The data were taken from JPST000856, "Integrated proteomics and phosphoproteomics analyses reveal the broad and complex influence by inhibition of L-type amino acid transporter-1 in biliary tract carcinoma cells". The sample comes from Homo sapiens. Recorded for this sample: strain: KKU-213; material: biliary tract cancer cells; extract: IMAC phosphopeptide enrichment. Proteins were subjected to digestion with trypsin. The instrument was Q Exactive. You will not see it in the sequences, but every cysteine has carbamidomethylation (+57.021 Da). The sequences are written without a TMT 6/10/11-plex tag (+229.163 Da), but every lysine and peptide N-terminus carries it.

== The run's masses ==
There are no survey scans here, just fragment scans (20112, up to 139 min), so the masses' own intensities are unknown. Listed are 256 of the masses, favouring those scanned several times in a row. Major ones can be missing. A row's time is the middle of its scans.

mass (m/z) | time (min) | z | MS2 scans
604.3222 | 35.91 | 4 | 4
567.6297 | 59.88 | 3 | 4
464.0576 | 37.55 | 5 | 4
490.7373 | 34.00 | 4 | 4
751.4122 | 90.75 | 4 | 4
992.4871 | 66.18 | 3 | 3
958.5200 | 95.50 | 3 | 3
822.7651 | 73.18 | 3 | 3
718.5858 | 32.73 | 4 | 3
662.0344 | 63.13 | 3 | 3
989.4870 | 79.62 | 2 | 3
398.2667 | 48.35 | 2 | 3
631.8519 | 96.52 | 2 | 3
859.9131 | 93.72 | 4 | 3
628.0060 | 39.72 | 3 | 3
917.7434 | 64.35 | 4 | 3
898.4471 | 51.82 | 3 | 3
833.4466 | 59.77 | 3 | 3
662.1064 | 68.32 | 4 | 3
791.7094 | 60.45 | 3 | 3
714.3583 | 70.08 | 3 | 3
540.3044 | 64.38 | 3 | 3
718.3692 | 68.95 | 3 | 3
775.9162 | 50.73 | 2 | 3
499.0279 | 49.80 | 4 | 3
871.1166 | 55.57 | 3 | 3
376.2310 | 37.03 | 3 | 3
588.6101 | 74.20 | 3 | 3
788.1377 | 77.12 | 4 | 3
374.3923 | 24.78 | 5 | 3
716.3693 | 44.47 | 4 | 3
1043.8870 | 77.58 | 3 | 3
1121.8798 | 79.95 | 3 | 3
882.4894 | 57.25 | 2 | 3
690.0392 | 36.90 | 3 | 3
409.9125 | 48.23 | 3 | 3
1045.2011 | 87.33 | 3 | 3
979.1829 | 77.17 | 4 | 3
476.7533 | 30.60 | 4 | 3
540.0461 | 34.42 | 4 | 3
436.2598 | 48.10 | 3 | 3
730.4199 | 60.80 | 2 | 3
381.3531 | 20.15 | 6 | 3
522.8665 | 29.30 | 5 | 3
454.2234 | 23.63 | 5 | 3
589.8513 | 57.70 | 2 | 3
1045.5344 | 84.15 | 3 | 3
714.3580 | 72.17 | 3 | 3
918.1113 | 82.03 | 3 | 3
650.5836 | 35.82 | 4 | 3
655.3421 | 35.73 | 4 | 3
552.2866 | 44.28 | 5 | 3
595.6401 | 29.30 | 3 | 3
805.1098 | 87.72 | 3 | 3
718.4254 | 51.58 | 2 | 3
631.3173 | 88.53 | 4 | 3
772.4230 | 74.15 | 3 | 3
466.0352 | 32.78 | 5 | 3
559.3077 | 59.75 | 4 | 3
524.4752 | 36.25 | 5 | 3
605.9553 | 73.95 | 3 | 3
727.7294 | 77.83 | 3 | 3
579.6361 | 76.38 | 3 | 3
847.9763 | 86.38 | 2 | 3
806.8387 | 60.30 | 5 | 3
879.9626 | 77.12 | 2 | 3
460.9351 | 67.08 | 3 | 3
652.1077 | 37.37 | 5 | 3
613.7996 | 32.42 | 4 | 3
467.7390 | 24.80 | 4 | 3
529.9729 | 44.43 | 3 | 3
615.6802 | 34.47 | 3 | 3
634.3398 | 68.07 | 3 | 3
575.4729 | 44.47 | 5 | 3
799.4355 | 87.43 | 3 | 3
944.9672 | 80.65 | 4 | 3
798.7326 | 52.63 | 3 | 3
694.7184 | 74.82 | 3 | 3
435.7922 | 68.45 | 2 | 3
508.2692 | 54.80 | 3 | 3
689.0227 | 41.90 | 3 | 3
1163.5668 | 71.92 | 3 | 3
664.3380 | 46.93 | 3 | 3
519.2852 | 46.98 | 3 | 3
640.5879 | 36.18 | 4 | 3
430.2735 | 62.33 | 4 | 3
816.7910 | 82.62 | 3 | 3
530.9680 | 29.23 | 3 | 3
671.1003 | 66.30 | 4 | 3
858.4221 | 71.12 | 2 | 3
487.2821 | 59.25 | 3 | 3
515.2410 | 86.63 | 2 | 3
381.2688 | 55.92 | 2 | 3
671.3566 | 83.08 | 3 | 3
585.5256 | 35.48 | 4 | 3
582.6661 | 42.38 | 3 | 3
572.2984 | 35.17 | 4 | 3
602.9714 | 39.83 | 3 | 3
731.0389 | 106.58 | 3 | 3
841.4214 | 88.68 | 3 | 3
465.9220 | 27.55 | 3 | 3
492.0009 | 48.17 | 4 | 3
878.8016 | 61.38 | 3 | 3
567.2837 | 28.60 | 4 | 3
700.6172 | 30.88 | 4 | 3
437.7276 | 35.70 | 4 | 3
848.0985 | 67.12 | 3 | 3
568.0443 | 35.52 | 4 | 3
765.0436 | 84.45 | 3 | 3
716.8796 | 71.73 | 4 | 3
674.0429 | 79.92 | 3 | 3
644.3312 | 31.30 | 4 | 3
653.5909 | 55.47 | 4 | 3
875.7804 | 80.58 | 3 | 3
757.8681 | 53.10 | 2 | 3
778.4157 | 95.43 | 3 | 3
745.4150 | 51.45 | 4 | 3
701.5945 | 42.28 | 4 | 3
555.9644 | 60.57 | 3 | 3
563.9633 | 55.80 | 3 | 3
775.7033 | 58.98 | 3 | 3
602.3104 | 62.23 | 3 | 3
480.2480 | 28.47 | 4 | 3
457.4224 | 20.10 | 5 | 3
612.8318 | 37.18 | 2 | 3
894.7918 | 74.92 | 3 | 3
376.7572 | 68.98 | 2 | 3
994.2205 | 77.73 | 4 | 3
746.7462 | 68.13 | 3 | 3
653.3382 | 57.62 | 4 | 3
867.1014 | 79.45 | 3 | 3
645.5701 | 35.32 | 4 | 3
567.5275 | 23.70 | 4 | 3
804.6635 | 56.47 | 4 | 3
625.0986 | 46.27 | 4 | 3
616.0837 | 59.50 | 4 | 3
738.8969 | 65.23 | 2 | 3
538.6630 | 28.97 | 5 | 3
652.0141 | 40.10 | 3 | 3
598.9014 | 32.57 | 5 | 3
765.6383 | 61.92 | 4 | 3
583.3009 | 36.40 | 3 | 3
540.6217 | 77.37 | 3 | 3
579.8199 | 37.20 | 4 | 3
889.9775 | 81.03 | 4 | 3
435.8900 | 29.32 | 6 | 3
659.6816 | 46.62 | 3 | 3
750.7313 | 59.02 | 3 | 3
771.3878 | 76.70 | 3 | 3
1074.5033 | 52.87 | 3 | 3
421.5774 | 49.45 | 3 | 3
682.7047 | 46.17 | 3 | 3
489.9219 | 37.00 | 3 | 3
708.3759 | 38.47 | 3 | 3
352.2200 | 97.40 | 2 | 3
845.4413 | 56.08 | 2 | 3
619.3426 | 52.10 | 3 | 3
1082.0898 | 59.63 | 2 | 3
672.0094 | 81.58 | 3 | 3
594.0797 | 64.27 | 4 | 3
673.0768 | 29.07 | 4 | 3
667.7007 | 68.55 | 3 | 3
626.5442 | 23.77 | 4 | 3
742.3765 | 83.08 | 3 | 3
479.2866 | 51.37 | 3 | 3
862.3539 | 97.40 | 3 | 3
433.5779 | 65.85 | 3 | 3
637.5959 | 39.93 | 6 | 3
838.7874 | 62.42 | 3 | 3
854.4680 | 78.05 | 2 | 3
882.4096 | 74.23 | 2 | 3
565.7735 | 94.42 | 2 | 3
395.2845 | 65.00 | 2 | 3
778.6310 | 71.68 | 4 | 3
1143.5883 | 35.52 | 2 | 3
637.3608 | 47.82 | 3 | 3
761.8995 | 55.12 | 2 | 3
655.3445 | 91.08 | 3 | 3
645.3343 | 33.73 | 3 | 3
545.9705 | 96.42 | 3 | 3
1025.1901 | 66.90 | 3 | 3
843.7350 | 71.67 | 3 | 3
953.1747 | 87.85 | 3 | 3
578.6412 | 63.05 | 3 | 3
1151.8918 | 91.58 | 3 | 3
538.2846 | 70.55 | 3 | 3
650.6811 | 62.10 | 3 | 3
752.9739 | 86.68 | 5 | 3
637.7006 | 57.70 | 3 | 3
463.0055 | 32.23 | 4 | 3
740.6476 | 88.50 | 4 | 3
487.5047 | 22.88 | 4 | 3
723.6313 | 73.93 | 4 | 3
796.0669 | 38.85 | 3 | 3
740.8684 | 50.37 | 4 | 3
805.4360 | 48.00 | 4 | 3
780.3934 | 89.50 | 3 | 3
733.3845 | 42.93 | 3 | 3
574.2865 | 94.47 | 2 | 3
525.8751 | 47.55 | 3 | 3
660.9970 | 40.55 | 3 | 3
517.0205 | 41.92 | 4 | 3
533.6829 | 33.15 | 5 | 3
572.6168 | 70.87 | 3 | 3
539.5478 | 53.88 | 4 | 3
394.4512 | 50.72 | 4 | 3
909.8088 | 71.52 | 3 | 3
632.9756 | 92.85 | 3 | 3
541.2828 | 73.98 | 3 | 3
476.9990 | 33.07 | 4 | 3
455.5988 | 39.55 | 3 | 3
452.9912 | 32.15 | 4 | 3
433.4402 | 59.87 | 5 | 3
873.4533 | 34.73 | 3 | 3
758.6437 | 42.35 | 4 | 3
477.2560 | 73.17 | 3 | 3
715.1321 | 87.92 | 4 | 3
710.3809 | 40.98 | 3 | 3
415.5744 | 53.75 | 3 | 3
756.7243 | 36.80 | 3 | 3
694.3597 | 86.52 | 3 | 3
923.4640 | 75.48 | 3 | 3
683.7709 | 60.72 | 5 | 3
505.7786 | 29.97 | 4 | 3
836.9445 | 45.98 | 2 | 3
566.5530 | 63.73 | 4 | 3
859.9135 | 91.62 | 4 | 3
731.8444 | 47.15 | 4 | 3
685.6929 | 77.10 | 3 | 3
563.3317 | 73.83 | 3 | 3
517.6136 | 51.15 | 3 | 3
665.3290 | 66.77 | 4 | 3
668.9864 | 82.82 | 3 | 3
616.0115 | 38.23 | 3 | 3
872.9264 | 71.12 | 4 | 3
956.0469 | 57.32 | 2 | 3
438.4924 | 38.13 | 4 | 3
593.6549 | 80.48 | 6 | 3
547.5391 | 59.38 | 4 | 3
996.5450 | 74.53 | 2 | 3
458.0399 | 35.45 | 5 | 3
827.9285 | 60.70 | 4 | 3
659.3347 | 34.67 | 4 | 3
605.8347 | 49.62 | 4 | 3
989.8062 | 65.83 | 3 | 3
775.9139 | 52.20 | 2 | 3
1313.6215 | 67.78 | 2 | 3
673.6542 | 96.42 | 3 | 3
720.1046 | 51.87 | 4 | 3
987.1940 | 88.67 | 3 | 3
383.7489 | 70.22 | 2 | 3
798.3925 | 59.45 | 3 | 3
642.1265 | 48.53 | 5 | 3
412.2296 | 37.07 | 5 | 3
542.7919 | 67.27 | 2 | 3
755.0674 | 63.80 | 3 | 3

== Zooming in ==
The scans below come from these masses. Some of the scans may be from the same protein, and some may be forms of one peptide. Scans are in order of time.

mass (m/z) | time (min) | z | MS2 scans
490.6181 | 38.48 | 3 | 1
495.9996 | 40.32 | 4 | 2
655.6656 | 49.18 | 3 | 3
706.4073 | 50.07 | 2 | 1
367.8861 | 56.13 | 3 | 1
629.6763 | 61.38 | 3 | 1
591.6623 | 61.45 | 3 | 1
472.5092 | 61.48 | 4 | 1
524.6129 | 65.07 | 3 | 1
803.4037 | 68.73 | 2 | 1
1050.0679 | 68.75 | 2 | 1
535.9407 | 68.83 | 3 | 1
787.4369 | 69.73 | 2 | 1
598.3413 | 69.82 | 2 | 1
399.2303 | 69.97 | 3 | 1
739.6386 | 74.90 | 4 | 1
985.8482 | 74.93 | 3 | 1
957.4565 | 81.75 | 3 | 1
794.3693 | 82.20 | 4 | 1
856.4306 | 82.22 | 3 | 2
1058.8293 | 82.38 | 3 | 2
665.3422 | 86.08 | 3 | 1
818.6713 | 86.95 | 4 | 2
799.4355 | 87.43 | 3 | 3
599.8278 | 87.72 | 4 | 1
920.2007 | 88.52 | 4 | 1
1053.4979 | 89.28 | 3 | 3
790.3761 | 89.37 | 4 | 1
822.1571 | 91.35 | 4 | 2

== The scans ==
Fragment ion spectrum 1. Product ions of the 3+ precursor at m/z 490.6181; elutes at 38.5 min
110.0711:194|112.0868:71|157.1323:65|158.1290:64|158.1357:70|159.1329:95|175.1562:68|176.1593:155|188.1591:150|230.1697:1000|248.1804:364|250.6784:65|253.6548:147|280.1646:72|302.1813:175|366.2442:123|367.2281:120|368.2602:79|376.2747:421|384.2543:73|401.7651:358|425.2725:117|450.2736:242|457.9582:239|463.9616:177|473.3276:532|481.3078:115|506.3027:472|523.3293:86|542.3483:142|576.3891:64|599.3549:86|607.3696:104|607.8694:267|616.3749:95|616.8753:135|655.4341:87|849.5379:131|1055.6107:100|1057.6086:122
Proposed peptide: HRPPLS[+79.9663]PK (prob. 99%)
Ion assignments:
110.0711 H immonium
112.0868 R-17 immonium
230.1697 intact tag
253.6548 b2-17^2+
302.1813 b3-17^2+
367.2281 b1
376.2747 y1
425.2725 y6-98^2+
450.2736 b6-98^2+
457.9582 parent-98^3+
473.3276 y2
506.3027 b2-17
523.3293 b2
542.3483 y3-98
655.4341 y4-98
849.5379 y6-98

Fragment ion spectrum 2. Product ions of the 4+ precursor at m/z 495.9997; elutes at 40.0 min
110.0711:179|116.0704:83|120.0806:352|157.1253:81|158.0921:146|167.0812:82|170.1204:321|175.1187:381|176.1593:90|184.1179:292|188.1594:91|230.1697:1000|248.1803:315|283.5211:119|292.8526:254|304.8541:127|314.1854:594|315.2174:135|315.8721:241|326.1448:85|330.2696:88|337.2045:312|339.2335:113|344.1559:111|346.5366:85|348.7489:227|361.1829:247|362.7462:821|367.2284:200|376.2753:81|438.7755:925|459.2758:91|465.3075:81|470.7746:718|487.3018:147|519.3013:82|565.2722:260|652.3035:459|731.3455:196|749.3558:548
Proposed peptide: HKM[+15.9949]S[+79.9663]PPPSGFGER (prob. 99%)
Ion assignments:
110.0711 H immonium
120.0806 F immonium
158.0921 y1-17
175.1187 y1
184.1179 b1^2+
230.1697 intact tag
339.2335 a1
344.1559 y3-17
361.1829 y3
362.7462 b2^2+
367.2284 b1
470.7746 b4-98^2+
519.3013 b5-98^2+
565.2722 y5
652.3035 y6
731.3455 y7-18
749.3558 y7

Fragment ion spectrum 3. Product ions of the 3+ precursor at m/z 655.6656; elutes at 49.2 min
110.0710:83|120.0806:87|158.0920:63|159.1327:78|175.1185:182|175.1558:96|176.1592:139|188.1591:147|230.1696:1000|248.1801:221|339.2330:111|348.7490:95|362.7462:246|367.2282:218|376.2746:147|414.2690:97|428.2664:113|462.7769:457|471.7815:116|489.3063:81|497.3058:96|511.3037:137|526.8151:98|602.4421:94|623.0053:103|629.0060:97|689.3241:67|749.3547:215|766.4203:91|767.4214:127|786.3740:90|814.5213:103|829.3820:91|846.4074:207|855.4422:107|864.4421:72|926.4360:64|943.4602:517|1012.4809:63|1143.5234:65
Relative to scan 2, the neutral mass is about 15.99 Da lighter. The peaks in common include that scan's b1, b2^2+, y1 and y7.
Proposed peptide: HKMS[+79.9663]PPPSGFGER (prob. 99%)
Ion assignments:
110.0710 H immonium
120.0806 F immonium
158.0920 y1-17
175.1185 y1
230.1696 intact tag
339.2330 a1
362.7462 b2^2+
367.2282 b1
428.2664 b3^2+
462.7769 b4-98^2+
489.3063 int. KM
511.3037 b5-98^2+
623.0053 parent-98^3+
749.3547 y7
829.3820 y8-17
846.4074 y8
926.4360 y9-17
943.4602 y9
1012.4809 y10-98
1143.5234 y11-98

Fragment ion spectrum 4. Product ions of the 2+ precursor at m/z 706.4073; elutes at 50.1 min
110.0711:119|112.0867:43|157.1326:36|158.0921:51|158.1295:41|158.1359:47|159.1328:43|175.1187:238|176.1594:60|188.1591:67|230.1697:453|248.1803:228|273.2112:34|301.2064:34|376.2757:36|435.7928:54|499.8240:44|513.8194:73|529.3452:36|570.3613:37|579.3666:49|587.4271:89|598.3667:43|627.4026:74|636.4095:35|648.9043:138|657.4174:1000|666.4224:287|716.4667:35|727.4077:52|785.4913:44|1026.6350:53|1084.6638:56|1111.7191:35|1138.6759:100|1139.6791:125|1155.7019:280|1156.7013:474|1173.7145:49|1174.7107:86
Proposed peptide: KES[+79.9663]IQLR (prob. 99%)
Ion assignments:
112.0867 R-17 immonium
158.0921 y1-17
175.1187 y1
230.1697 intact tag
513.8194 b5-98^2+
529.3452 y4
570.3613 b6-98^2+
587.4271 b1
598.3667 y5-98
657.4174 parent-98^2+
716.4667 b2
727.4077 y6-98
785.4913 b3-98
1026.6350 b5-98

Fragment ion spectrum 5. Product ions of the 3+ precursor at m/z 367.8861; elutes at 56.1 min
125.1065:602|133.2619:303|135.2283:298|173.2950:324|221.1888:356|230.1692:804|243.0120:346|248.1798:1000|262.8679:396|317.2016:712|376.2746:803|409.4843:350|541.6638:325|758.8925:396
Proposed peptide: SAGSGHK (prob. 55%)
Ion assignments:
230.1692 intact tag
317.2016 b1
376.2746 y1

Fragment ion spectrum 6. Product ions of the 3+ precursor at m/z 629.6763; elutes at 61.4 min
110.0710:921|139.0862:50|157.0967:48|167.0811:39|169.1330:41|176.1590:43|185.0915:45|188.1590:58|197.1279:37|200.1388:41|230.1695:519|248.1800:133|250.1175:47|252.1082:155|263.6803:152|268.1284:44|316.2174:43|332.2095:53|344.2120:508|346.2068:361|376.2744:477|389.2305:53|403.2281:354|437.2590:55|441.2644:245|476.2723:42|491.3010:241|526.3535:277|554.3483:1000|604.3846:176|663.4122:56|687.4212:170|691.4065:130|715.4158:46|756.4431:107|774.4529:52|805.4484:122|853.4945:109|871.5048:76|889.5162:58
Proposed peptide: NPIHNIPST[+79.9663]LDK (prob. 85%); else NPIHNIPS[+79.9663]TLDK (prob. 15%)
The peaks do not settle the modification site.
Ion assignments for the leading candidate:
110.0710 H immonium
157.0967 int. PS-28
167.0811 int. PS-18
185.0915 int. PS
230.1695 intact tag
252.1082 int. HN
316.2174 a1
344.2120 b1
346.2068 b4^2+
376.2744 y1
403.2281 b5^2+
441.2644 b2
491.3010 y2
526.3535 a3
554.3483 b3
604.3846 y3
663.4122 a4
687.4212 y4-98
691.4065 b4
774.4529 y5-98
805.4484 b5
871.5048 y6-98

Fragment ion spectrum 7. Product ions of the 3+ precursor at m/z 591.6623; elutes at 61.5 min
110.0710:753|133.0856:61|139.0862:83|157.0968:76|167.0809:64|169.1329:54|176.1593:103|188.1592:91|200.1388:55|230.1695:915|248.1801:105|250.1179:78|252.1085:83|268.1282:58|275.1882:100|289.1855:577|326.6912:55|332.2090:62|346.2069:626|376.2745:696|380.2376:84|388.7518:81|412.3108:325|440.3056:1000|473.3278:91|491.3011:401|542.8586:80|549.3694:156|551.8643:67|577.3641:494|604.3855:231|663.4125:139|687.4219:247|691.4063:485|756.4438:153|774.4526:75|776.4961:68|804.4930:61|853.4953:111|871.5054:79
Against scan 6, this peptide measures about 114.04 Da lighter. The peaks in common include that scan's y1, y2 and y3. Moved by the same mass, divided by the ion's charge: that scan's b3 to 440.3056 (b2 here), b4 to 577.3641 (b3 here), b4^2+ to 289.1855 (b3^2+ here), b5 to 691.4063 (b4 here), b5^2+ to 346.2069 (b4^2+ here).
Proposed peptide: PIHNIPST[+79.9663]LDK (prob. 80%); else PIHNIPS[+79.9663]TLDK (prob. 15%)
The peaks do not settle the modification site.
Ion assignments for the leading candidate:
110.0710 H immonium
230.1695 intact tag
252.1085 int. HN
289.1855 b3^2+
346.2069 b4^2+
376.2745 y1
412.3108 a2
440.3056 b2
491.3011 y2
549.3694 a3
577.3641 b3
604.3855 y3
663.4125 a4
687.4219 y4-98
691.4063 b4
774.4526 y5-98
776.4961 a5
804.4930 b5
871.5054 y6-98

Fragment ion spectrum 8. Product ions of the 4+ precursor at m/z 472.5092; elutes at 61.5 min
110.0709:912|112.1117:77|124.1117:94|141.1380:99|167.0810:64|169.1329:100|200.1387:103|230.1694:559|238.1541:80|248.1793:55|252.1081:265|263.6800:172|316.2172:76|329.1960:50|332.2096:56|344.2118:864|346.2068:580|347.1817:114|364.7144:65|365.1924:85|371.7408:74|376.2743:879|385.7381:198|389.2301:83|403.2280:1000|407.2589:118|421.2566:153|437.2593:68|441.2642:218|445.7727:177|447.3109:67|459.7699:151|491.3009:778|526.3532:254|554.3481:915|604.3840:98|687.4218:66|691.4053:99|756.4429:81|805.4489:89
The same neutral mass as scan 6, at another charge and at about the same time. The peaks in common include that scan's b3, b4, b4^2+, b5, b5^2+, y1, y2 and y3.
Proposed peptide: NPIHNIPST[+79.9663]LDK (prob. 60%); else NPIHNIPS[+79.9663]TLDK (prob. 40%)
The peaks do not settle the modification site.
Ion assignments for the leading candidate:
110.0709 H immonium
230.1694 intact tag
252.1081 int. HN
316.2172 a1
344.2118 b1
346.2068 b4^2+
365.1924 int. IHN
376.2743 y1
403.2280 b5^2+
441.2642 b2
459.7699 b6^2+
491.3009 y2
526.3532 a3
554.3481 b3
604.3840 y3
687.4218 y4-98
691.4053 b4
805.4489 b5

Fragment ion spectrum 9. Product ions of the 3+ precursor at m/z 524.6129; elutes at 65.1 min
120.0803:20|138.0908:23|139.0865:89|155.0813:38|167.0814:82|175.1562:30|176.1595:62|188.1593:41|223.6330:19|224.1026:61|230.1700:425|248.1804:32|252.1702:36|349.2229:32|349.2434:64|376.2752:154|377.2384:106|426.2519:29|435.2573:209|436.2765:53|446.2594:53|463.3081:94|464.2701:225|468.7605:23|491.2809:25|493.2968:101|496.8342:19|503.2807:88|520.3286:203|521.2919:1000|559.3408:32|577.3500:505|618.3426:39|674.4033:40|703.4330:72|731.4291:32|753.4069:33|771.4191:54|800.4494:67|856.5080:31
Proposed peptide: FSGPLS[+79.9663]PGGSK (prob. 99%)
Ion assignments:
120.0803 F immonium
155.0813 int. GP
230.1700 intact tag
349.2434 a1
376.2752 y1
377.2384 b1
436.2765 a2
446.2594 b2-18
463.3081 y2
464.2701 b2
493.2968 a3
503.2807 b3-18
520.3286 y3
521.2919 b3
559.3408 y4-18
577.3500 y4
618.3426 b4
674.4033 y5
703.4330 a5
731.4291 b5
800.4494 b6-98
856.5080 y7-98

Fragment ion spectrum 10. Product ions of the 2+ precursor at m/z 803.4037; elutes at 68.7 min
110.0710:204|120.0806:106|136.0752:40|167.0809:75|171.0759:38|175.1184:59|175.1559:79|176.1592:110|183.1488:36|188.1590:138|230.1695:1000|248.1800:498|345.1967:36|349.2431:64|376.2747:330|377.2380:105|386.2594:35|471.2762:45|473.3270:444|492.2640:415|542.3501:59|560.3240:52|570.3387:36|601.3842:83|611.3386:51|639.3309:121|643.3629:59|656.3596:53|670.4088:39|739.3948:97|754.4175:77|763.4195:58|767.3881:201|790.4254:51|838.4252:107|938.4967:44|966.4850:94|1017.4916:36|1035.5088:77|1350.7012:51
Proposed peptide: FDFQAQS[+79.9663]PK (prob. 90%)
Ion assignments:
120.0806 F immonium
230.1695 intact tag
349.2431 a1
376.2747 y1
377.2380 b1
473.3270 y2
492.2640 b2
542.3501 y3-98
611.3386 a3
639.3309 b3
670.4088 y4-98
739.3948 a4
754.4175 parent-98^2+
767.3881 b4
838.4252 b5
938.4967 a6
966.4850 b6
1035.5088 b7-98

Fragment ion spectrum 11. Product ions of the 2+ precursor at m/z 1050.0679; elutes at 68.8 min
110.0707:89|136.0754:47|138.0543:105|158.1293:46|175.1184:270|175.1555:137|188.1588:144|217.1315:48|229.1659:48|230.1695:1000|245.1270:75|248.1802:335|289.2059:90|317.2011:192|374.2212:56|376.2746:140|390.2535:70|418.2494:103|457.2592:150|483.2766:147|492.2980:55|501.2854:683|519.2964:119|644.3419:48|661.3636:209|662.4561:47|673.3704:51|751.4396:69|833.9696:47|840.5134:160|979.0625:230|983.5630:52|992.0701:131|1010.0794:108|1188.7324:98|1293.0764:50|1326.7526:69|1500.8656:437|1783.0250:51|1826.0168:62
Proposed peptide: STTPGGT[+79.9663]GIKPFLER (prob. 55%); else STT[+79.9663]PGGTGIKPFLER (prob. 45%)
The peaks do not settle the modification site.
Ion assignments for the leading candidate:
175.1184 y1
230.1695 intact tag
289.2059 a1
317.2011 b1
390.2535 a2
418.2494 b2
501.2854 b3-18
519.2964 b3
644.3419 y5-17
661.3636 y5
673.3704 b5
1188.7324 y8

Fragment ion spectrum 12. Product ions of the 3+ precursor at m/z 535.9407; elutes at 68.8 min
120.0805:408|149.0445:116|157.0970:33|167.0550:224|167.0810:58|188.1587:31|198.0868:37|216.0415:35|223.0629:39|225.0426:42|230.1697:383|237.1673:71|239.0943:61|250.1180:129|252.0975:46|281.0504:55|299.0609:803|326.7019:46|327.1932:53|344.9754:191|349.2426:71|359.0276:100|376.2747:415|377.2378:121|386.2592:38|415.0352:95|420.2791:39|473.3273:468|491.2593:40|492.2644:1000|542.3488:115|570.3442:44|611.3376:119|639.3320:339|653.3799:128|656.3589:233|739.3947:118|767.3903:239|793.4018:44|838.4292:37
The same neutral mass as scan 10, at another charge and at about the same time. The peaks in common include scan 10's b1, b2, b3, b4, b5, y1 and y2.
Proposed peptide: FDFQAQS[+79.9663]PK (prob. 99%)
Ion assignments:
120.0805 F immonium
230.1697 intact tag
237.1673 y2^2+
349.2426 a1
376.2747 y1
377.2378 b1
473.3273 y2
492.2644 b2
542.3488 y3-98
611.3376 a3
639.3320 b3
739.3947 a4
767.3903 b4
838.4292 b5

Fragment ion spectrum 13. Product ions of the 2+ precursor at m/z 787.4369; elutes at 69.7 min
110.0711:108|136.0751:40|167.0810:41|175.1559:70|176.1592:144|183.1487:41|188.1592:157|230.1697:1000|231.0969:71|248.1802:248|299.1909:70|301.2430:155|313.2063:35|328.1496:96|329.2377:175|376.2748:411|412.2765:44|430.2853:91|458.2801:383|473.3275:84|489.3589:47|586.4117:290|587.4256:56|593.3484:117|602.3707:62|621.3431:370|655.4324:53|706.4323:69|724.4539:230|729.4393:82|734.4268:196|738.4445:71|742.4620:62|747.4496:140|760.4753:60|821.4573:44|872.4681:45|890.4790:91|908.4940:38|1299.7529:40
Proposed peptide: VEYISS[+79.9663]PLK (prob. 99%)
Ion assignments:
136.0751 Y immonium
230.1697 intact tag
301.2430 a1
329.2377 b1
376.2748 y1
430.2853 a2
458.2801 b2
489.3589 y2
586.4117 y3
593.3484 a3
621.3431 b3
655.4324 y4-98
706.4323 a4
734.4268 b4
738.4445 parent-98^2+
742.4620 y5-98
821.4573 b5
890.4790 b6-98

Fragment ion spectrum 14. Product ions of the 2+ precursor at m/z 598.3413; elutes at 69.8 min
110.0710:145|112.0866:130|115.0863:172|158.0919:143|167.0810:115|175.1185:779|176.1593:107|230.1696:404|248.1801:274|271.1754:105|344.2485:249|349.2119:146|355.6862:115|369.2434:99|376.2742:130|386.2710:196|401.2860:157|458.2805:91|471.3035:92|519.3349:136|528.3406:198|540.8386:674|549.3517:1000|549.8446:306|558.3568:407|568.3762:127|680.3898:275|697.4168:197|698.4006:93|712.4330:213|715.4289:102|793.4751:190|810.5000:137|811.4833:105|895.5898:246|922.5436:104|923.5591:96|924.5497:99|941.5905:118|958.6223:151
Proposed peptide: RLS[+79.9663]ELLR (prob. 99%)
Ion assignments:
112.0866 R-17 immonium
158.0919 y1-17
175.1185 y1
230.1696 intact tag
271.1754 y2-17
349.2119 b4-98^2+
386.2710 b1
401.2860 y3
549.3517 parent-98^2+
568.3762 b3-98
697.4168 b4-98
712.4330 y6-98
810.5000 b5-98

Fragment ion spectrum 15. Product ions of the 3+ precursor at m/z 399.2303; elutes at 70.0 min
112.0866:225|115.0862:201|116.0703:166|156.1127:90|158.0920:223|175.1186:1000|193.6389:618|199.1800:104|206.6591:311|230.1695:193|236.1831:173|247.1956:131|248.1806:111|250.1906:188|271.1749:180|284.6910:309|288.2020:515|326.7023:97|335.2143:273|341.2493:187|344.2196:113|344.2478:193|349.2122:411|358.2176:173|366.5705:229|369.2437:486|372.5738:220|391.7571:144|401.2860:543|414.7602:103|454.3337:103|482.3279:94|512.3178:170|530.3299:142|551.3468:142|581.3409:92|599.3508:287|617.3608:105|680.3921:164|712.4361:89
Proposed peptide: RLS[+79.9663]ELLR (prob. 99%)
Ion assignments:
112.0866 R-17 immonium
158.0920 y1-17
175.1186 y1
193.6389 b1^2+
230.1695 intact tag
271.1749 y2-17
284.6910 b3-98^2+
288.2020 y2
349.2122 b4-98^2+
366.5705 parent-98^3+
401.2860 y3
482.3279 b2-17
512.3178 y4-18
530.3299 y4
599.3508 y5-98
712.4361 y6-98

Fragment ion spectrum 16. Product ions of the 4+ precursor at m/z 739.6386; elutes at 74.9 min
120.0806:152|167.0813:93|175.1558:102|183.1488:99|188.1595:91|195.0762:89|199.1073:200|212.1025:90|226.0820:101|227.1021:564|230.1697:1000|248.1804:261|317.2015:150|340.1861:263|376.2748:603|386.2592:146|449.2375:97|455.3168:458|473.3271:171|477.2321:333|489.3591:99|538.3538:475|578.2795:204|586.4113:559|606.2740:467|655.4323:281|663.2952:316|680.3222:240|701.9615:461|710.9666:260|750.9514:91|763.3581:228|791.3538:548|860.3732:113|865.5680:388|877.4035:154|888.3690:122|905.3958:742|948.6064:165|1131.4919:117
Proposed peptide: SCEGQNPELLPKT[+79.9663]PIS[+79.9663]PLK (prob. 99%)
Ion assignments:
199.1073 int. PE-28
212.1025 int. NP
227.1021 int. PE
230.1697 intact tag
317.2015 b1
340.1861 int. PEL
376.2748 y1
449.2375 a2
455.3168 int. PK
477.2321 b2
489.3591 y2
578.2795 a3
586.4113 y3
606.2740 b3
655.4323 y4-98
663.2952 b4
750.9514 y9-98^2+
763.3581 a5
791.3538 b5
865.5680 y6-98
877.4035 a6
888.3690 b6-17
905.3958 b6
1131.4919 b8

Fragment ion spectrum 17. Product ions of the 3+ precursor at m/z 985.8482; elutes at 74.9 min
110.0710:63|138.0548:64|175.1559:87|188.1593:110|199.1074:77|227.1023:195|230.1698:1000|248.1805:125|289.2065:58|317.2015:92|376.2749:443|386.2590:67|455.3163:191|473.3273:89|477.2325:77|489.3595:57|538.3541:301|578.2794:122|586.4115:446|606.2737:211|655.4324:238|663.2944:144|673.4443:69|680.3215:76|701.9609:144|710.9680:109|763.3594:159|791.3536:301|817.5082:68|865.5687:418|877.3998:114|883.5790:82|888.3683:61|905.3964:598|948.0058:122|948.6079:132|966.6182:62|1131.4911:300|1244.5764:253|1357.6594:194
The same neutral mass as scan 16, in a different charge state and at about the same time. Recurring here: scan 16's b3, b4, b5, b6, b8, y1, y2 and y3.
Proposed peptide: SCEGQNPELLPKT[+79.9663]PIS[+79.9663]PLK (prob. 99%)
Ion assignments:
199.1074 int. PE-28
227.1023 int. PE
230.1698 intact tag
289.2065 a1
317.2015 b1
376.2749 y1
455.3163 int. PK
477.2325 b2
489.3595 y2
578.2794 a3
586.4115 y3
606.2737 b3
655.4324 y4-98
663.2944 b4
763.3594 a5
791.3536 b5
865.5687 y6-98
877.3998 a6
888.3683 b6-17
905.3964 b6
948.0058 b13-98^2+
1131.4911 b8
1244.5764 b9
1357.6594 b10

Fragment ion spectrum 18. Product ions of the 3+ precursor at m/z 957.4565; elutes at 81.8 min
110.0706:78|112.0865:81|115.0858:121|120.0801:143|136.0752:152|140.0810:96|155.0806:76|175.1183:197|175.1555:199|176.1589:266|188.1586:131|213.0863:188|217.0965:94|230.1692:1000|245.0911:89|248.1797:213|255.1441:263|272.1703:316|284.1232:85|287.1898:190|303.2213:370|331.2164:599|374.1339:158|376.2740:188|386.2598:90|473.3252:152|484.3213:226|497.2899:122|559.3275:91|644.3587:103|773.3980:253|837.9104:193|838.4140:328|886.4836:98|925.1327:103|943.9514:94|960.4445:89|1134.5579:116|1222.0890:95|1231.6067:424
Proposed peptide: TPS[+79.9663]FELPDASERPPTYCELVPR (prob. 95%)
Ion assignments:
112.0865 R-17 immonium
120.0801 F immonium
136.0752 Y immonium
175.1183 y1
213.0863 int. PD
230.1692 intact tag
255.1441 y2-17
272.1703 y2
284.1232 int. PDA
303.2213 a1
331.2164 b1
484.3213 y4
497.2899 b3-98
644.3587 b4-98
773.3980 y6
837.9104 y14^2+
838.4140 y14^2+ M+1
886.4836 b6-98
943.9514 y16^2+
1134.5579 y9
1231.6067 y10

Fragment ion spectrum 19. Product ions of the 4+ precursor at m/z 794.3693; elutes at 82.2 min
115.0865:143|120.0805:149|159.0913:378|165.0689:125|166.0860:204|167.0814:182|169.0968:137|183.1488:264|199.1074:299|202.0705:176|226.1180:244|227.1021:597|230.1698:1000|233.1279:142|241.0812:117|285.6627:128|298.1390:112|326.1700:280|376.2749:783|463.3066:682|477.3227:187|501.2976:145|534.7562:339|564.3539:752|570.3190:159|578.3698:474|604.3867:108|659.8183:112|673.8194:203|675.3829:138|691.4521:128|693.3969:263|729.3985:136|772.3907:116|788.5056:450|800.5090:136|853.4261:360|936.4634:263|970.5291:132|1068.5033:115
Proposed peptide: RDS[+79.9663]FIGTPYWM[+15.9949]APEVVM[+15.9949]CETSK (prob. 55%); else RDSFIGT[+79.9663]PYWM[+15.9949]APEVVM[+15.9949]CETSK (prob. 30%)
The peaks do not settle the modification site.
Ion assignments for the leading candidate:
120.0805 F immonium
159.0913 W immonium
169.0968 int. AP
199.1074 int. TP
227.1021 int. PE
230.1698 intact tag
285.6627 b3-98^2+
298.1390 int. APE
326.1700 int. PEV
376.2749 y1
463.3066 y2
501.2976 b2
534.7562 b7-18^2+
564.3539 y3
570.3190 b3-98
673.8194 b9^2+
675.3829 y4-18
693.3969 y4
853.4261 y5
936.4634 y6-64
1068.5033 b7-18

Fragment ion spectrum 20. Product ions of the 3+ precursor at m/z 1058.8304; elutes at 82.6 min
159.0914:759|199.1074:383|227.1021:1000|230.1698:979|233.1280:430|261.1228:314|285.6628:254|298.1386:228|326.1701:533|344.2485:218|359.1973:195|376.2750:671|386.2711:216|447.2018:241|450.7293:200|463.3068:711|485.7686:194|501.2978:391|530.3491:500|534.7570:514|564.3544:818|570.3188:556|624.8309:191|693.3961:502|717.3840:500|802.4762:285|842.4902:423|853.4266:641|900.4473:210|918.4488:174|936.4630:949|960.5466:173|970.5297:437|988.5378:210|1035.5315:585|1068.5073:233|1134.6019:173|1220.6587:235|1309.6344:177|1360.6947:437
Proposed peptide: RDS[+79.9663]FIGTPYWM[+15.9949]APEVVM[+15.9949]CETSK (prob. 95%)
Ion assignments:
159.0914 W immonium
199.1074 int. TP
227.1021 int. PE
230.1698 intact tag
233.1280 int. PY-28
261.1228 int. PY
285.6628 b3-98^2+
298.1386 int. APE
326.1701 int. PEV
359.1973 b4-98^2+
376.2750 y1
386.2711 b1
447.2018 int. PYW
463.3068 y2
501.2978 b2
534.7570 b7-18^2+
564.3544 y3
570.3188 b3-98
624.8309 b9-98^2+
693.3961 y4
717.3840 b4-98
853.4266 y5
936.4630 y6-64
988.5378 b7-98
1035.5315 y7-64
1068.5073 b7-18
1134.6019 y8-64
1309.6344 y9-18
1360.6947 y10-64

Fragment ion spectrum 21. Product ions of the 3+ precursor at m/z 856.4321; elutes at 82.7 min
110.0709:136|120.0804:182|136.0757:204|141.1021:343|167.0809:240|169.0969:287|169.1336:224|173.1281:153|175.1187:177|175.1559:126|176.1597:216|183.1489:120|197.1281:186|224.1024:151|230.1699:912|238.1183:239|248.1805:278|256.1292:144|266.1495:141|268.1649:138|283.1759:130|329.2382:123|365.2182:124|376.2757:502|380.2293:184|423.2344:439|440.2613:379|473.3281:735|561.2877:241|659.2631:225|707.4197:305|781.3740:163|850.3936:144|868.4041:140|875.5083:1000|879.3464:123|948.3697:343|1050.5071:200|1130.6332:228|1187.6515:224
Proposed peptide: S[+79.9663]FDYGSLSLTGPSAPAPVAPPAR (prob. 90%)
Ion assignments:
120.0804 F immonium
136.0757 Y immonium
141.1021 int. AP-28
169.0969 int. AP
169.1336 int. PV-28
175.1187 y1
197.1281 int. PV
230.1699 intact tag
238.1183 int. TGP-18
256.1292 int. TGP
266.1495 int. PAP
268.1649 int. APV
365.2182 int. PAPV
423.2344 y4-17
440.2613 y4
561.2877 b3-98
659.2631 b3
707.4197 y7
781.3740 b5-98
868.4041 b6-98
875.5083 y9
879.3464 b5
948.3697 b6-18
1130.6332 y12
1187.6515 y13

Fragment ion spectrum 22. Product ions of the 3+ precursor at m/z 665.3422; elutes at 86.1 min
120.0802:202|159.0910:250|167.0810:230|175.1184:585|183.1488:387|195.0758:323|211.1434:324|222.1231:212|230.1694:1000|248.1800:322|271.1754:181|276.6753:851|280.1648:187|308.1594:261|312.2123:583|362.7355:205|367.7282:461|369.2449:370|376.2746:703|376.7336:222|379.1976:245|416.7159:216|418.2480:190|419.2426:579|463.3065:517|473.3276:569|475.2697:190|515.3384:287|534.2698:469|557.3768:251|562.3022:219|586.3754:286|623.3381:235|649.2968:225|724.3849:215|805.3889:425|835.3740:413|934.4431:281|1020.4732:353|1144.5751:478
Proposed peptide: RPSVT[+79.9663]PLVWDDMLR (prob. 50%); else RPS[+79.9663]VTPLVWDDMLR (prob. 45%)
The peaks do not settle the modification site.
Ion assignments for the leading candidate:
159.0910 W immonium
175.1184 y1
230.1694 intact tag
271.1754 y2-17
276.6753 b3-18^2+
376.7336 b5-98^2+
416.7159 b5-18^2+
419.2426 y3
534.2698 y4
649.2968 y5
835.3740 y6
934.4431 y7
1144.5751 y9

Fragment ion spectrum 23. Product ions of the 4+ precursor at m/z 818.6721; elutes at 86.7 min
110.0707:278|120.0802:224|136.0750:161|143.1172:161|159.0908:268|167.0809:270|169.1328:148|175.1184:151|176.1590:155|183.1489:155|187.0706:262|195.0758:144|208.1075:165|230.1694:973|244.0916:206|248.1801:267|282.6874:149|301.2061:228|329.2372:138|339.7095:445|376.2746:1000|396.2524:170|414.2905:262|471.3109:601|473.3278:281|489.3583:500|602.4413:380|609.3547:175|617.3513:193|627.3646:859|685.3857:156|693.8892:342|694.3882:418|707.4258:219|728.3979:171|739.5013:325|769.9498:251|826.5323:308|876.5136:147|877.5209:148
Proposed peptide: AIGSS[+79.9663]PLGS[+79.9663]GEGLLGLSPGPN[+0.9840]GHSHLLK (prob. 50%); else AIGSS[+79.9663]PLGSGEGLLGLS[+79.9663]PGPNGHSHLLK at M+1 (prob. 25%); else AIGSS[+79.9663]PLGS[+79.9663]GEGLLGLSPGPNGHSHLLK at M+1 (prob. 5%)
Ion assignments for the leading candidate:
110.0707 H immonium
187.0706 int. GE
230.1694 intact tag
244.0916 int. GEG
301.2061 b1
376.2746 y1
414.2905 b2
471.3109 b3
489.3583 y2
602.4413 y3
627.3646 b5-98
693.8892 y11^2+
694.3882 y11^2+ M+1
728.3979 y12-18^2+
739.5013 y4
826.5323 y5

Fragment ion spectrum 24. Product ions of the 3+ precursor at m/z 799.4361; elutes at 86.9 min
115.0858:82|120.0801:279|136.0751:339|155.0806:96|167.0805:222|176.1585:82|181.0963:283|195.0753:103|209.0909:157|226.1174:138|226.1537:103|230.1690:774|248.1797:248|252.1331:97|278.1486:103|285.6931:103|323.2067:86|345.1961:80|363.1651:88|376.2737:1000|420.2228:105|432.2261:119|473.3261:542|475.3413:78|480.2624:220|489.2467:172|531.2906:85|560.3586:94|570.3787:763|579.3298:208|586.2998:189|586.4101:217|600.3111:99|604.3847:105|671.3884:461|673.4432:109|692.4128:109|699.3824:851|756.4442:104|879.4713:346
Proposed peptide: DSGPLPT[+79.9663]PPGVSLLGEPPK (prob. 90%); else DSGPLPTPPGVS[+79.9663]LLGEPPK (prob. 5%)
The peaks do not settle the modification site.
Ion assignments for the leading candidate:
155.0806 int. GP
230.1690 intact tag
252.1331 int. PPG
285.6931 y3^2+
345.1961 b1
376.2737 y1
432.2261 b2
473.3261 y2
489.2467 b3
570.3787 y3
586.2998 b4
671.3884 a5
699.3824 b5
756.4442 y5
879.4713 b7-98

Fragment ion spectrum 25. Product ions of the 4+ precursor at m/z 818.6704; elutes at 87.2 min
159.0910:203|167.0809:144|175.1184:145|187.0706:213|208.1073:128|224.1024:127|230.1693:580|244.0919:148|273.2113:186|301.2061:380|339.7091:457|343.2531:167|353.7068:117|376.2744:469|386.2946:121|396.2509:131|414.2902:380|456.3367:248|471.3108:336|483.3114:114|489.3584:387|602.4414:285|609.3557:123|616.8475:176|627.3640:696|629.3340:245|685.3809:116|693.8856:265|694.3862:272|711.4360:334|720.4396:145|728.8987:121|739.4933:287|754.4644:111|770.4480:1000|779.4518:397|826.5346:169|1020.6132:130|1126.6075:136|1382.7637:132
Proposed peptide: AIGSS[+79.9663]PLGSGEGLLGLS[+79.9663]PGPN[+0.9840]GHSHLLK (prob. 90%)
Ion assignments:
187.0706 int. GE
230.1693 intact tag
244.0919 int. GEG
273.2113 a1
301.2061 b1
376.2744 y1
386.2946 a2
414.2902 b2
471.3108 b3
489.3584 y2
602.4414 y3
616.8475 y9^2+
627.3640 b5-98
693.8856 y11^2+
694.3862 y11^2+ M+1
739.4933 y4
826.5346 y5
1020.6132 y7

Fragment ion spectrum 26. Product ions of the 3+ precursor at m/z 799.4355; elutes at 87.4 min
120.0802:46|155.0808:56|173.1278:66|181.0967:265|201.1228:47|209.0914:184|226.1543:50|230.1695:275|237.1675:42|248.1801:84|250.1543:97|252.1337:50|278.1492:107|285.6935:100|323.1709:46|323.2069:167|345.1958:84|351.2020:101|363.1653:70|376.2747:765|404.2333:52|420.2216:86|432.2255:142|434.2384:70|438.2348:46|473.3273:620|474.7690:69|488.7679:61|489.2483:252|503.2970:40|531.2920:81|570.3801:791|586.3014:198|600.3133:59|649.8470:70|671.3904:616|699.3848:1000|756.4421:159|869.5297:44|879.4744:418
The same precursor as scan 24. Shared peaks include scan 24's b3, b4, b5, y1, y2, y3, y3^2+ and y5.
Proposed peptide: DSGPLPT[+79.9663]PPGVSLLGEPPK (prob. 98%)
Ion assignments:
155.0808 int. GP
173.1278 int. SL-28
201.1228 int. SL
230.1695 intact tag
237.1675 y2^2+
252.1337 int. PPG
285.6935 y3^2+
345.1958 b1
351.2020 int. PPGV
376.2747 y1
404.2333 a2
432.2255 b2
438.2348 int. PPGVS
473.3273 y2
489.2483 b3
570.3801 y3
586.3014 b4
671.3904 a5
699.3848 b5
756.4421 y5
869.5297 y6
879.4744 b7-98

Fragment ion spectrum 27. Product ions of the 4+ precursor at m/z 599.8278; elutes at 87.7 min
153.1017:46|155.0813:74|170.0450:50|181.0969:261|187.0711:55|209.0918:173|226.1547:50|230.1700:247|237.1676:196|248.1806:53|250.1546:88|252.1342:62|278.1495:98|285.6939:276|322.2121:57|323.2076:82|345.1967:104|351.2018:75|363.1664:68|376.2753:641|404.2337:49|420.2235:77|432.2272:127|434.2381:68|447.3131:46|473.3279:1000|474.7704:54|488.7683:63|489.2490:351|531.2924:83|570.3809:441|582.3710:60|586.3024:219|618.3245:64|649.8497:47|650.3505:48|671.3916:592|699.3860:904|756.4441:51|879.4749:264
The same neutral mass as scan 26, in a different charge state and at about the same time. Recurring here: scan 26's b4, b5, y1, y2, y2^2+, y3, y3^2+ and y5.
Proposed peptide: DSGPLPT[+79.9663]PPGVSLLGEPPK (prob. 95%)
Ion assignments:
155.0813 int. GP
187.0711 int. GE
230.1700 intact tag
237.1676 y2^2+
252.1342 int. PPG
285.6939 y3^2+
345.1967 b1
351.2018 int. PPGV
376.2753 y1
404.2337 a2
432.2272 b2
473.3279 y2
489.2490 b3
570.3809 y3
586.3024 b4
671.3916 a5
699.3860 b5
756.4441 y5
879.4749 b7-98

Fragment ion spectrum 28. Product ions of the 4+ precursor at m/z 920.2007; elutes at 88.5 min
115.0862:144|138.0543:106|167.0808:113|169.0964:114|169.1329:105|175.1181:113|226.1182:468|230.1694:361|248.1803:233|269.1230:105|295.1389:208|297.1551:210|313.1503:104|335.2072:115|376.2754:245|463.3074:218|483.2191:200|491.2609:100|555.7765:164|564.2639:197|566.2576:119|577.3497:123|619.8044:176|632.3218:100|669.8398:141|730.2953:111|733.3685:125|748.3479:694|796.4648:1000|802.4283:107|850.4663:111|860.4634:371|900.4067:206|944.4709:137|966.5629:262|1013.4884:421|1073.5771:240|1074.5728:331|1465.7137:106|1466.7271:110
Proposed peptide: SCSPSPVS[+79.9663]PQVQPQAADTISDSVAVPASLLGM[+15.9949]R (prob. 60%)
Ion assignments:
175.1181 y1
230.1694 intact tag
297.1551 int. PQA
483.2191 int. PQAAD
564.2639 b3
748.3479 b5
796.4648 y8-64
860.4634 y8
944.4709 b7
1013.4884 b8-98
1465.7137 y28^2+

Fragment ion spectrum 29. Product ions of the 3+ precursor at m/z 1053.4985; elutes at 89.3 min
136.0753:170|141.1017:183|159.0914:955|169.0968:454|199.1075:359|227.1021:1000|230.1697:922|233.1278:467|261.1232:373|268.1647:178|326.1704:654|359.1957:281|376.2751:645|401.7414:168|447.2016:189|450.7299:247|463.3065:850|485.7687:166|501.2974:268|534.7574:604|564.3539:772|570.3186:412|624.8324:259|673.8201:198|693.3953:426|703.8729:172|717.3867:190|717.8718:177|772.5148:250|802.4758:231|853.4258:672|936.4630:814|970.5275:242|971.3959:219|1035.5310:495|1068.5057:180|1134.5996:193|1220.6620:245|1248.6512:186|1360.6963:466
Proposed peptide: RDS[+79.9663]FIGTPYWMAPEVVM[+15.9949]CETSK (prob. 45%); else RDSFIGT[+79.9663]PYWMAPEVVM[+15.9949]CETSK (prob. 25%); else RDS[+79.9663]FIGTPYWM[+15.9949]APEVVMCETSK (prob. 20%)
The peaks do not settle the modification site.
Ion assignments for the leading candidate:
136.0753 Y immonium
141.1017 int. AP-28
159.0914 W immonium
169.0968 int. AP
199.1075 int. TP
227.1021 int. PE
230.1697 intact tag
233.1278 int. PY-28
261.1232 int. PY
326.1704 int. PEV
359.1957 b4-98^2+
376.2751 y1
447.2016 int. PYW
463.3065 y2
501.2974 b2
534.7574 b7-18^2+
564.3539 y3
570.3186 b3-98
624.8324 b9-98^2+
673.8201 b9^2+
693.3953 y4
717.3867 b4-98
717.8718 b10-98^2+
853.4258 y5
936.4630 y6-64
1035.5310 y7-64
1068.5057 b7-18
1134.5996 y8-64
1248.6512 b9-98
1360.6963 y10-64

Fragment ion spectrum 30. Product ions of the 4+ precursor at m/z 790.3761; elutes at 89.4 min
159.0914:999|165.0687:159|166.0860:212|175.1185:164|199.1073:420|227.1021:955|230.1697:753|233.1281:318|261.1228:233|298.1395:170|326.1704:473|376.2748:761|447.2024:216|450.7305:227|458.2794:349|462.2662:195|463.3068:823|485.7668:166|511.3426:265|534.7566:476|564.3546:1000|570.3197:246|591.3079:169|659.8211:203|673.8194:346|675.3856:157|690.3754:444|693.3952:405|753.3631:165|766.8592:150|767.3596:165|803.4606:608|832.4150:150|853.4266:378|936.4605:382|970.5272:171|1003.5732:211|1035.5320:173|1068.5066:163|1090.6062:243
Against scan 20, this peptide measures about 15.99 Da lighter. Shared peaks include scan 20's y1, y2, y3, y4 and y5.
Proposed peptide: RDSFIGT[+79.9663]PYWMAPEVVM[+15.9949]CETSK (prob. 65%); else RDS[+79.9663]FIGTPYWM[+15.9949]APEVVMCETSK (prob. 10%); else RDSFIGTPY[+79.9663]WMAPEVVM[+15.9949]CETSK (prob. 10%); else RDS[+79.9663]FIGTPYWMAPEVVM[+15.9949]CETSK (prob. 5%)
The peaks do not settle the modification site.
Ion assignments for the leading candidate:
159.0914 W immonium
199.1073 int. PE-28
227.1021 int. PE
230.1697 intact tag
233.1281 int. PY-28
261.1228 int. PY
298.1395 int. APE
326.1704 int. PEV
376.2748 y1
447.2024 int. PYW
463.3068 y2
534.7566 b7-18^2+
564.3546 y3
570.3197 b3-18
673.8194 b9^2+
675.3856 y4-18
693.3952 y4
766.8592 b10^2+
767.3596 b10^2+ M+1
853.4266 y5
936.4605 y6-64
1035.5320 y7-64
1068.5066 b7-18

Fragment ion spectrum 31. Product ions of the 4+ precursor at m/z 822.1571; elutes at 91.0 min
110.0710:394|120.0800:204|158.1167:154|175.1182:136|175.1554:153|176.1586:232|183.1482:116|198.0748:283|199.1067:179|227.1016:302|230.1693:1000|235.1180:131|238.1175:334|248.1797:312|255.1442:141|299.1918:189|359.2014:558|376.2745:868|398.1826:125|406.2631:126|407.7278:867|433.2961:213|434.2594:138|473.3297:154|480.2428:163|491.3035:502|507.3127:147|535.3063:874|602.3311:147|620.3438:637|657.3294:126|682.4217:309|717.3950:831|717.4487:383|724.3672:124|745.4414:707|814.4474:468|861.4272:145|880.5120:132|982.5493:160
Proposed peptide: GFTPIPGT[+79.9663]IEMLHPWNNEGAPPEDK (prob. 90%)
Ion assignments:
110.0710 H immonium
120.0800 F immonium
199.1067 int. TP
227.1016 int. PE
230.1693 intact tag
235.1180 int. HP
359.2014 y4^2+
376.2745 y1
398.1826 int. PWN
406.2631 a2
407.7278 y5^2+
434.2594 b2
491.3035 y2
507.3127 a3
535.3063 b3
602.3311 y3-18
620.3438 y3
717.3950 y4
717.4487 a5
745.4414 b5
814.4474 y5
982.5493 b8-98

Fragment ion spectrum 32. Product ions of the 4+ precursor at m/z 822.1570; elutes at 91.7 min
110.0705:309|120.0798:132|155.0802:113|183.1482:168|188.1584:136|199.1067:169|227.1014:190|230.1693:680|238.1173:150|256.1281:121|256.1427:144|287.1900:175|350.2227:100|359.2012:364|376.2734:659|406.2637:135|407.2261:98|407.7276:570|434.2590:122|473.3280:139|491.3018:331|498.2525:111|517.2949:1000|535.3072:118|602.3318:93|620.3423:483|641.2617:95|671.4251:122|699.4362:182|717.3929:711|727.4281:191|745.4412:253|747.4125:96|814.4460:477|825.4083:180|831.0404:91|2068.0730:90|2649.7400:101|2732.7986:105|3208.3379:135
Same precursor as scan 31. A modification may sit on another residue here, which would move the fragments between the two sites. Shared peaks include scan 31's b2, y1, y2, y3, y4, y4^2+, y5 and y5^2+.
Proposed peptide: GFT[+79.9663]PIPGTIEMLHPWNNEGAPPEDK (prob. 80%); else GFTPIPGT[+79.9663]IEMLHPWNNEGAPPEDK (prob. 5%)
The peaks do not settle the modification site.
Ion assignments for the leading candidate:
110.0705 H immonium
120.0798 F immonium
155.0802 int. PG
199.1067 int. PE-28
227.1014 int. PE
230.1693 intact tag
238.1173 int. PGT-18
256.1281 int. PGT
287.1900 b1
359.2012 y4^2+
376.2734 y1
406.2637 a2
407.7276 y5^2+
434.2590 b2
491.3018 y2
498.2525 int. PGTIE
517.2949 b3-98
602.3318 y3-18
620.3423 y3
641.2617 int. PWNNE
717.3929 y4
727.4281 b5-98
814.4460 y5
825.4083 b5

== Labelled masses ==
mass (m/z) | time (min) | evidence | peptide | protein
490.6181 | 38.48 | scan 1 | HRPPLS[+79.9663]PK | RAVER1 (or a close relative)
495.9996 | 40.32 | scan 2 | HKM[+15.9949]S[+79.9663]PPPSGFGER | RAVER1
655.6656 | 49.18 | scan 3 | HKMS[+79.9663]PPPSGFGER | RAVER1
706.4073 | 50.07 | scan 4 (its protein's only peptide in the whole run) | KES[+79.9663]IQLR | MST1R (rests on one peptide)
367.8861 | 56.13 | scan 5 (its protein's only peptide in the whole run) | SAGSGHK (uncertain) | RGS2, if the peptide is right (rests on one peptide)
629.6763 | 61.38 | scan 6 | NPIHNIPST[+79.9663]LDK (site uncertain) | NHS
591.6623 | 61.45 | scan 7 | PIHNIPST[+79.9663]LDK (site uncertain) | NHS
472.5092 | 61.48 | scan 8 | NPIHNIPST[+79.9663]LDK (site uncertain) | NHS
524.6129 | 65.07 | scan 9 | FSGPLS[+79.9663]PGGSK | NHS
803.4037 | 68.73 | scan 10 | FDFQAQS[+79.9663]PK | SORBS3
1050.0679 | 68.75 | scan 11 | STTPGGT[+79.9663]GIKPFLER (site uncertain) | ANLN
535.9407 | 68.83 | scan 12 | FDFQAQS[+79.9663]PK | SORBS3
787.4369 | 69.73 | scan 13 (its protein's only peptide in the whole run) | VEYISS[+79.9663]PLK | ZNF174 (rests on one peptide)
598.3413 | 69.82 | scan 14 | RLS[+79.9663]ELLR | HSP90AB1 (or a close relative)
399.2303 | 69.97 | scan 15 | RLS[+79.9663]ELLR | HSP90AB1 (or a close relative)
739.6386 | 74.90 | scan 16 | SCEGQNPELLPKT[+79.9663]PIS[+79.9663]PLK | ANLN
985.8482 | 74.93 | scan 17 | SCEGQNPELLPKT[+79.9663]PIS[+79.9663]PLK | ANLN
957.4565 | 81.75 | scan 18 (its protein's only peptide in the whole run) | TPS[+79.9663]FELPDASERPPTYCELVPR | SH2D3A (rests on one peptide)
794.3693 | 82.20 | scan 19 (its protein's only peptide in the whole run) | RDS[+79.9663]FIGTPYWM[+15.9949]APEVVM[+15.9949]CETSK (site uncertain) | SLK (rests on one peptide)
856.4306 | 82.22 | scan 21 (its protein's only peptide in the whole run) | S[+79.9663]FDYGSLSLTGPSAPAPVAPPAR | HIVEP3 (rests on one peptide)
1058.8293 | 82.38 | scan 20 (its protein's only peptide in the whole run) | RDS[+79.9663]FIGTPYWM[+15.9949]APEVVM[+15.9949]CETSK | SLK (rests on one peptide)
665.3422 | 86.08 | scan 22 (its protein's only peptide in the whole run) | RPSVT[+79.9663]PLVWDDMLR (site uncertain) | HEXD (rests on one peptide)
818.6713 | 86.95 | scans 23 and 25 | AIGSS[+79.9663]PLGSGEGLLGLS[+79.9663]PGPN[+0.9840]GHSHLLK | RAVER1 (or a close relative)
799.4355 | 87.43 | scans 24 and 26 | DSGPLPT[+79.9663]PPGVSLLGEPPK | RAVER1
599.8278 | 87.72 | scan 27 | DSGPLPT[+79.9663]PPGVSLLGEPPK | RAVER1
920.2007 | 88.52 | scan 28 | SCSPSPVS[+79.9663]PQVQPQAADTISDSVAVPASLLGM[+15.9949]R (uncertain) | ANLN, if the peptide is right
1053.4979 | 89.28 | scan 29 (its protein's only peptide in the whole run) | RDS[+79.9663]FIGTPYWMAPEVVM[+15.9949]CETSK (site uncertain) | SLK (rests on one peptide)
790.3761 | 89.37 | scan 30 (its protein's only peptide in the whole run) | RDSFIGT[+79.9663]PYWMAPEVVM[+15.9949]CETSK (site uncertain) | SLK (rests on one peptide)
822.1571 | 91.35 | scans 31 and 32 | GFTPIPGT[+79.9663]IEMLHPWNNEGAPPEDK | DSG2

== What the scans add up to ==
- Scans 1, 2, 3, 23, 24, 25, 26 and 27: 4 peptides of Isoform 2 of Ribonucleoprotein PTB-binding 1 (RAVER1, Q8IY67-2). These scans cover residues 9-16, 482-500, 614-626 and 664-691 of its 739 residues. 2 of the peptides could also come from a close relative.
- Scans 6, 7, 8 and 9: 3 peptides of Actin remodeling regulator NHS (NHS, Q6T4R5). These scans cover residues 324-335 and 1041-1051 of its 1651 residues.
- Scans 11, 16 and 17: 2 peptides of Anillin (ANLN, Q9NQW6). These scans cover residues 308-326 and 362-376 of its 1124 residues. Scan 28 may belong here too.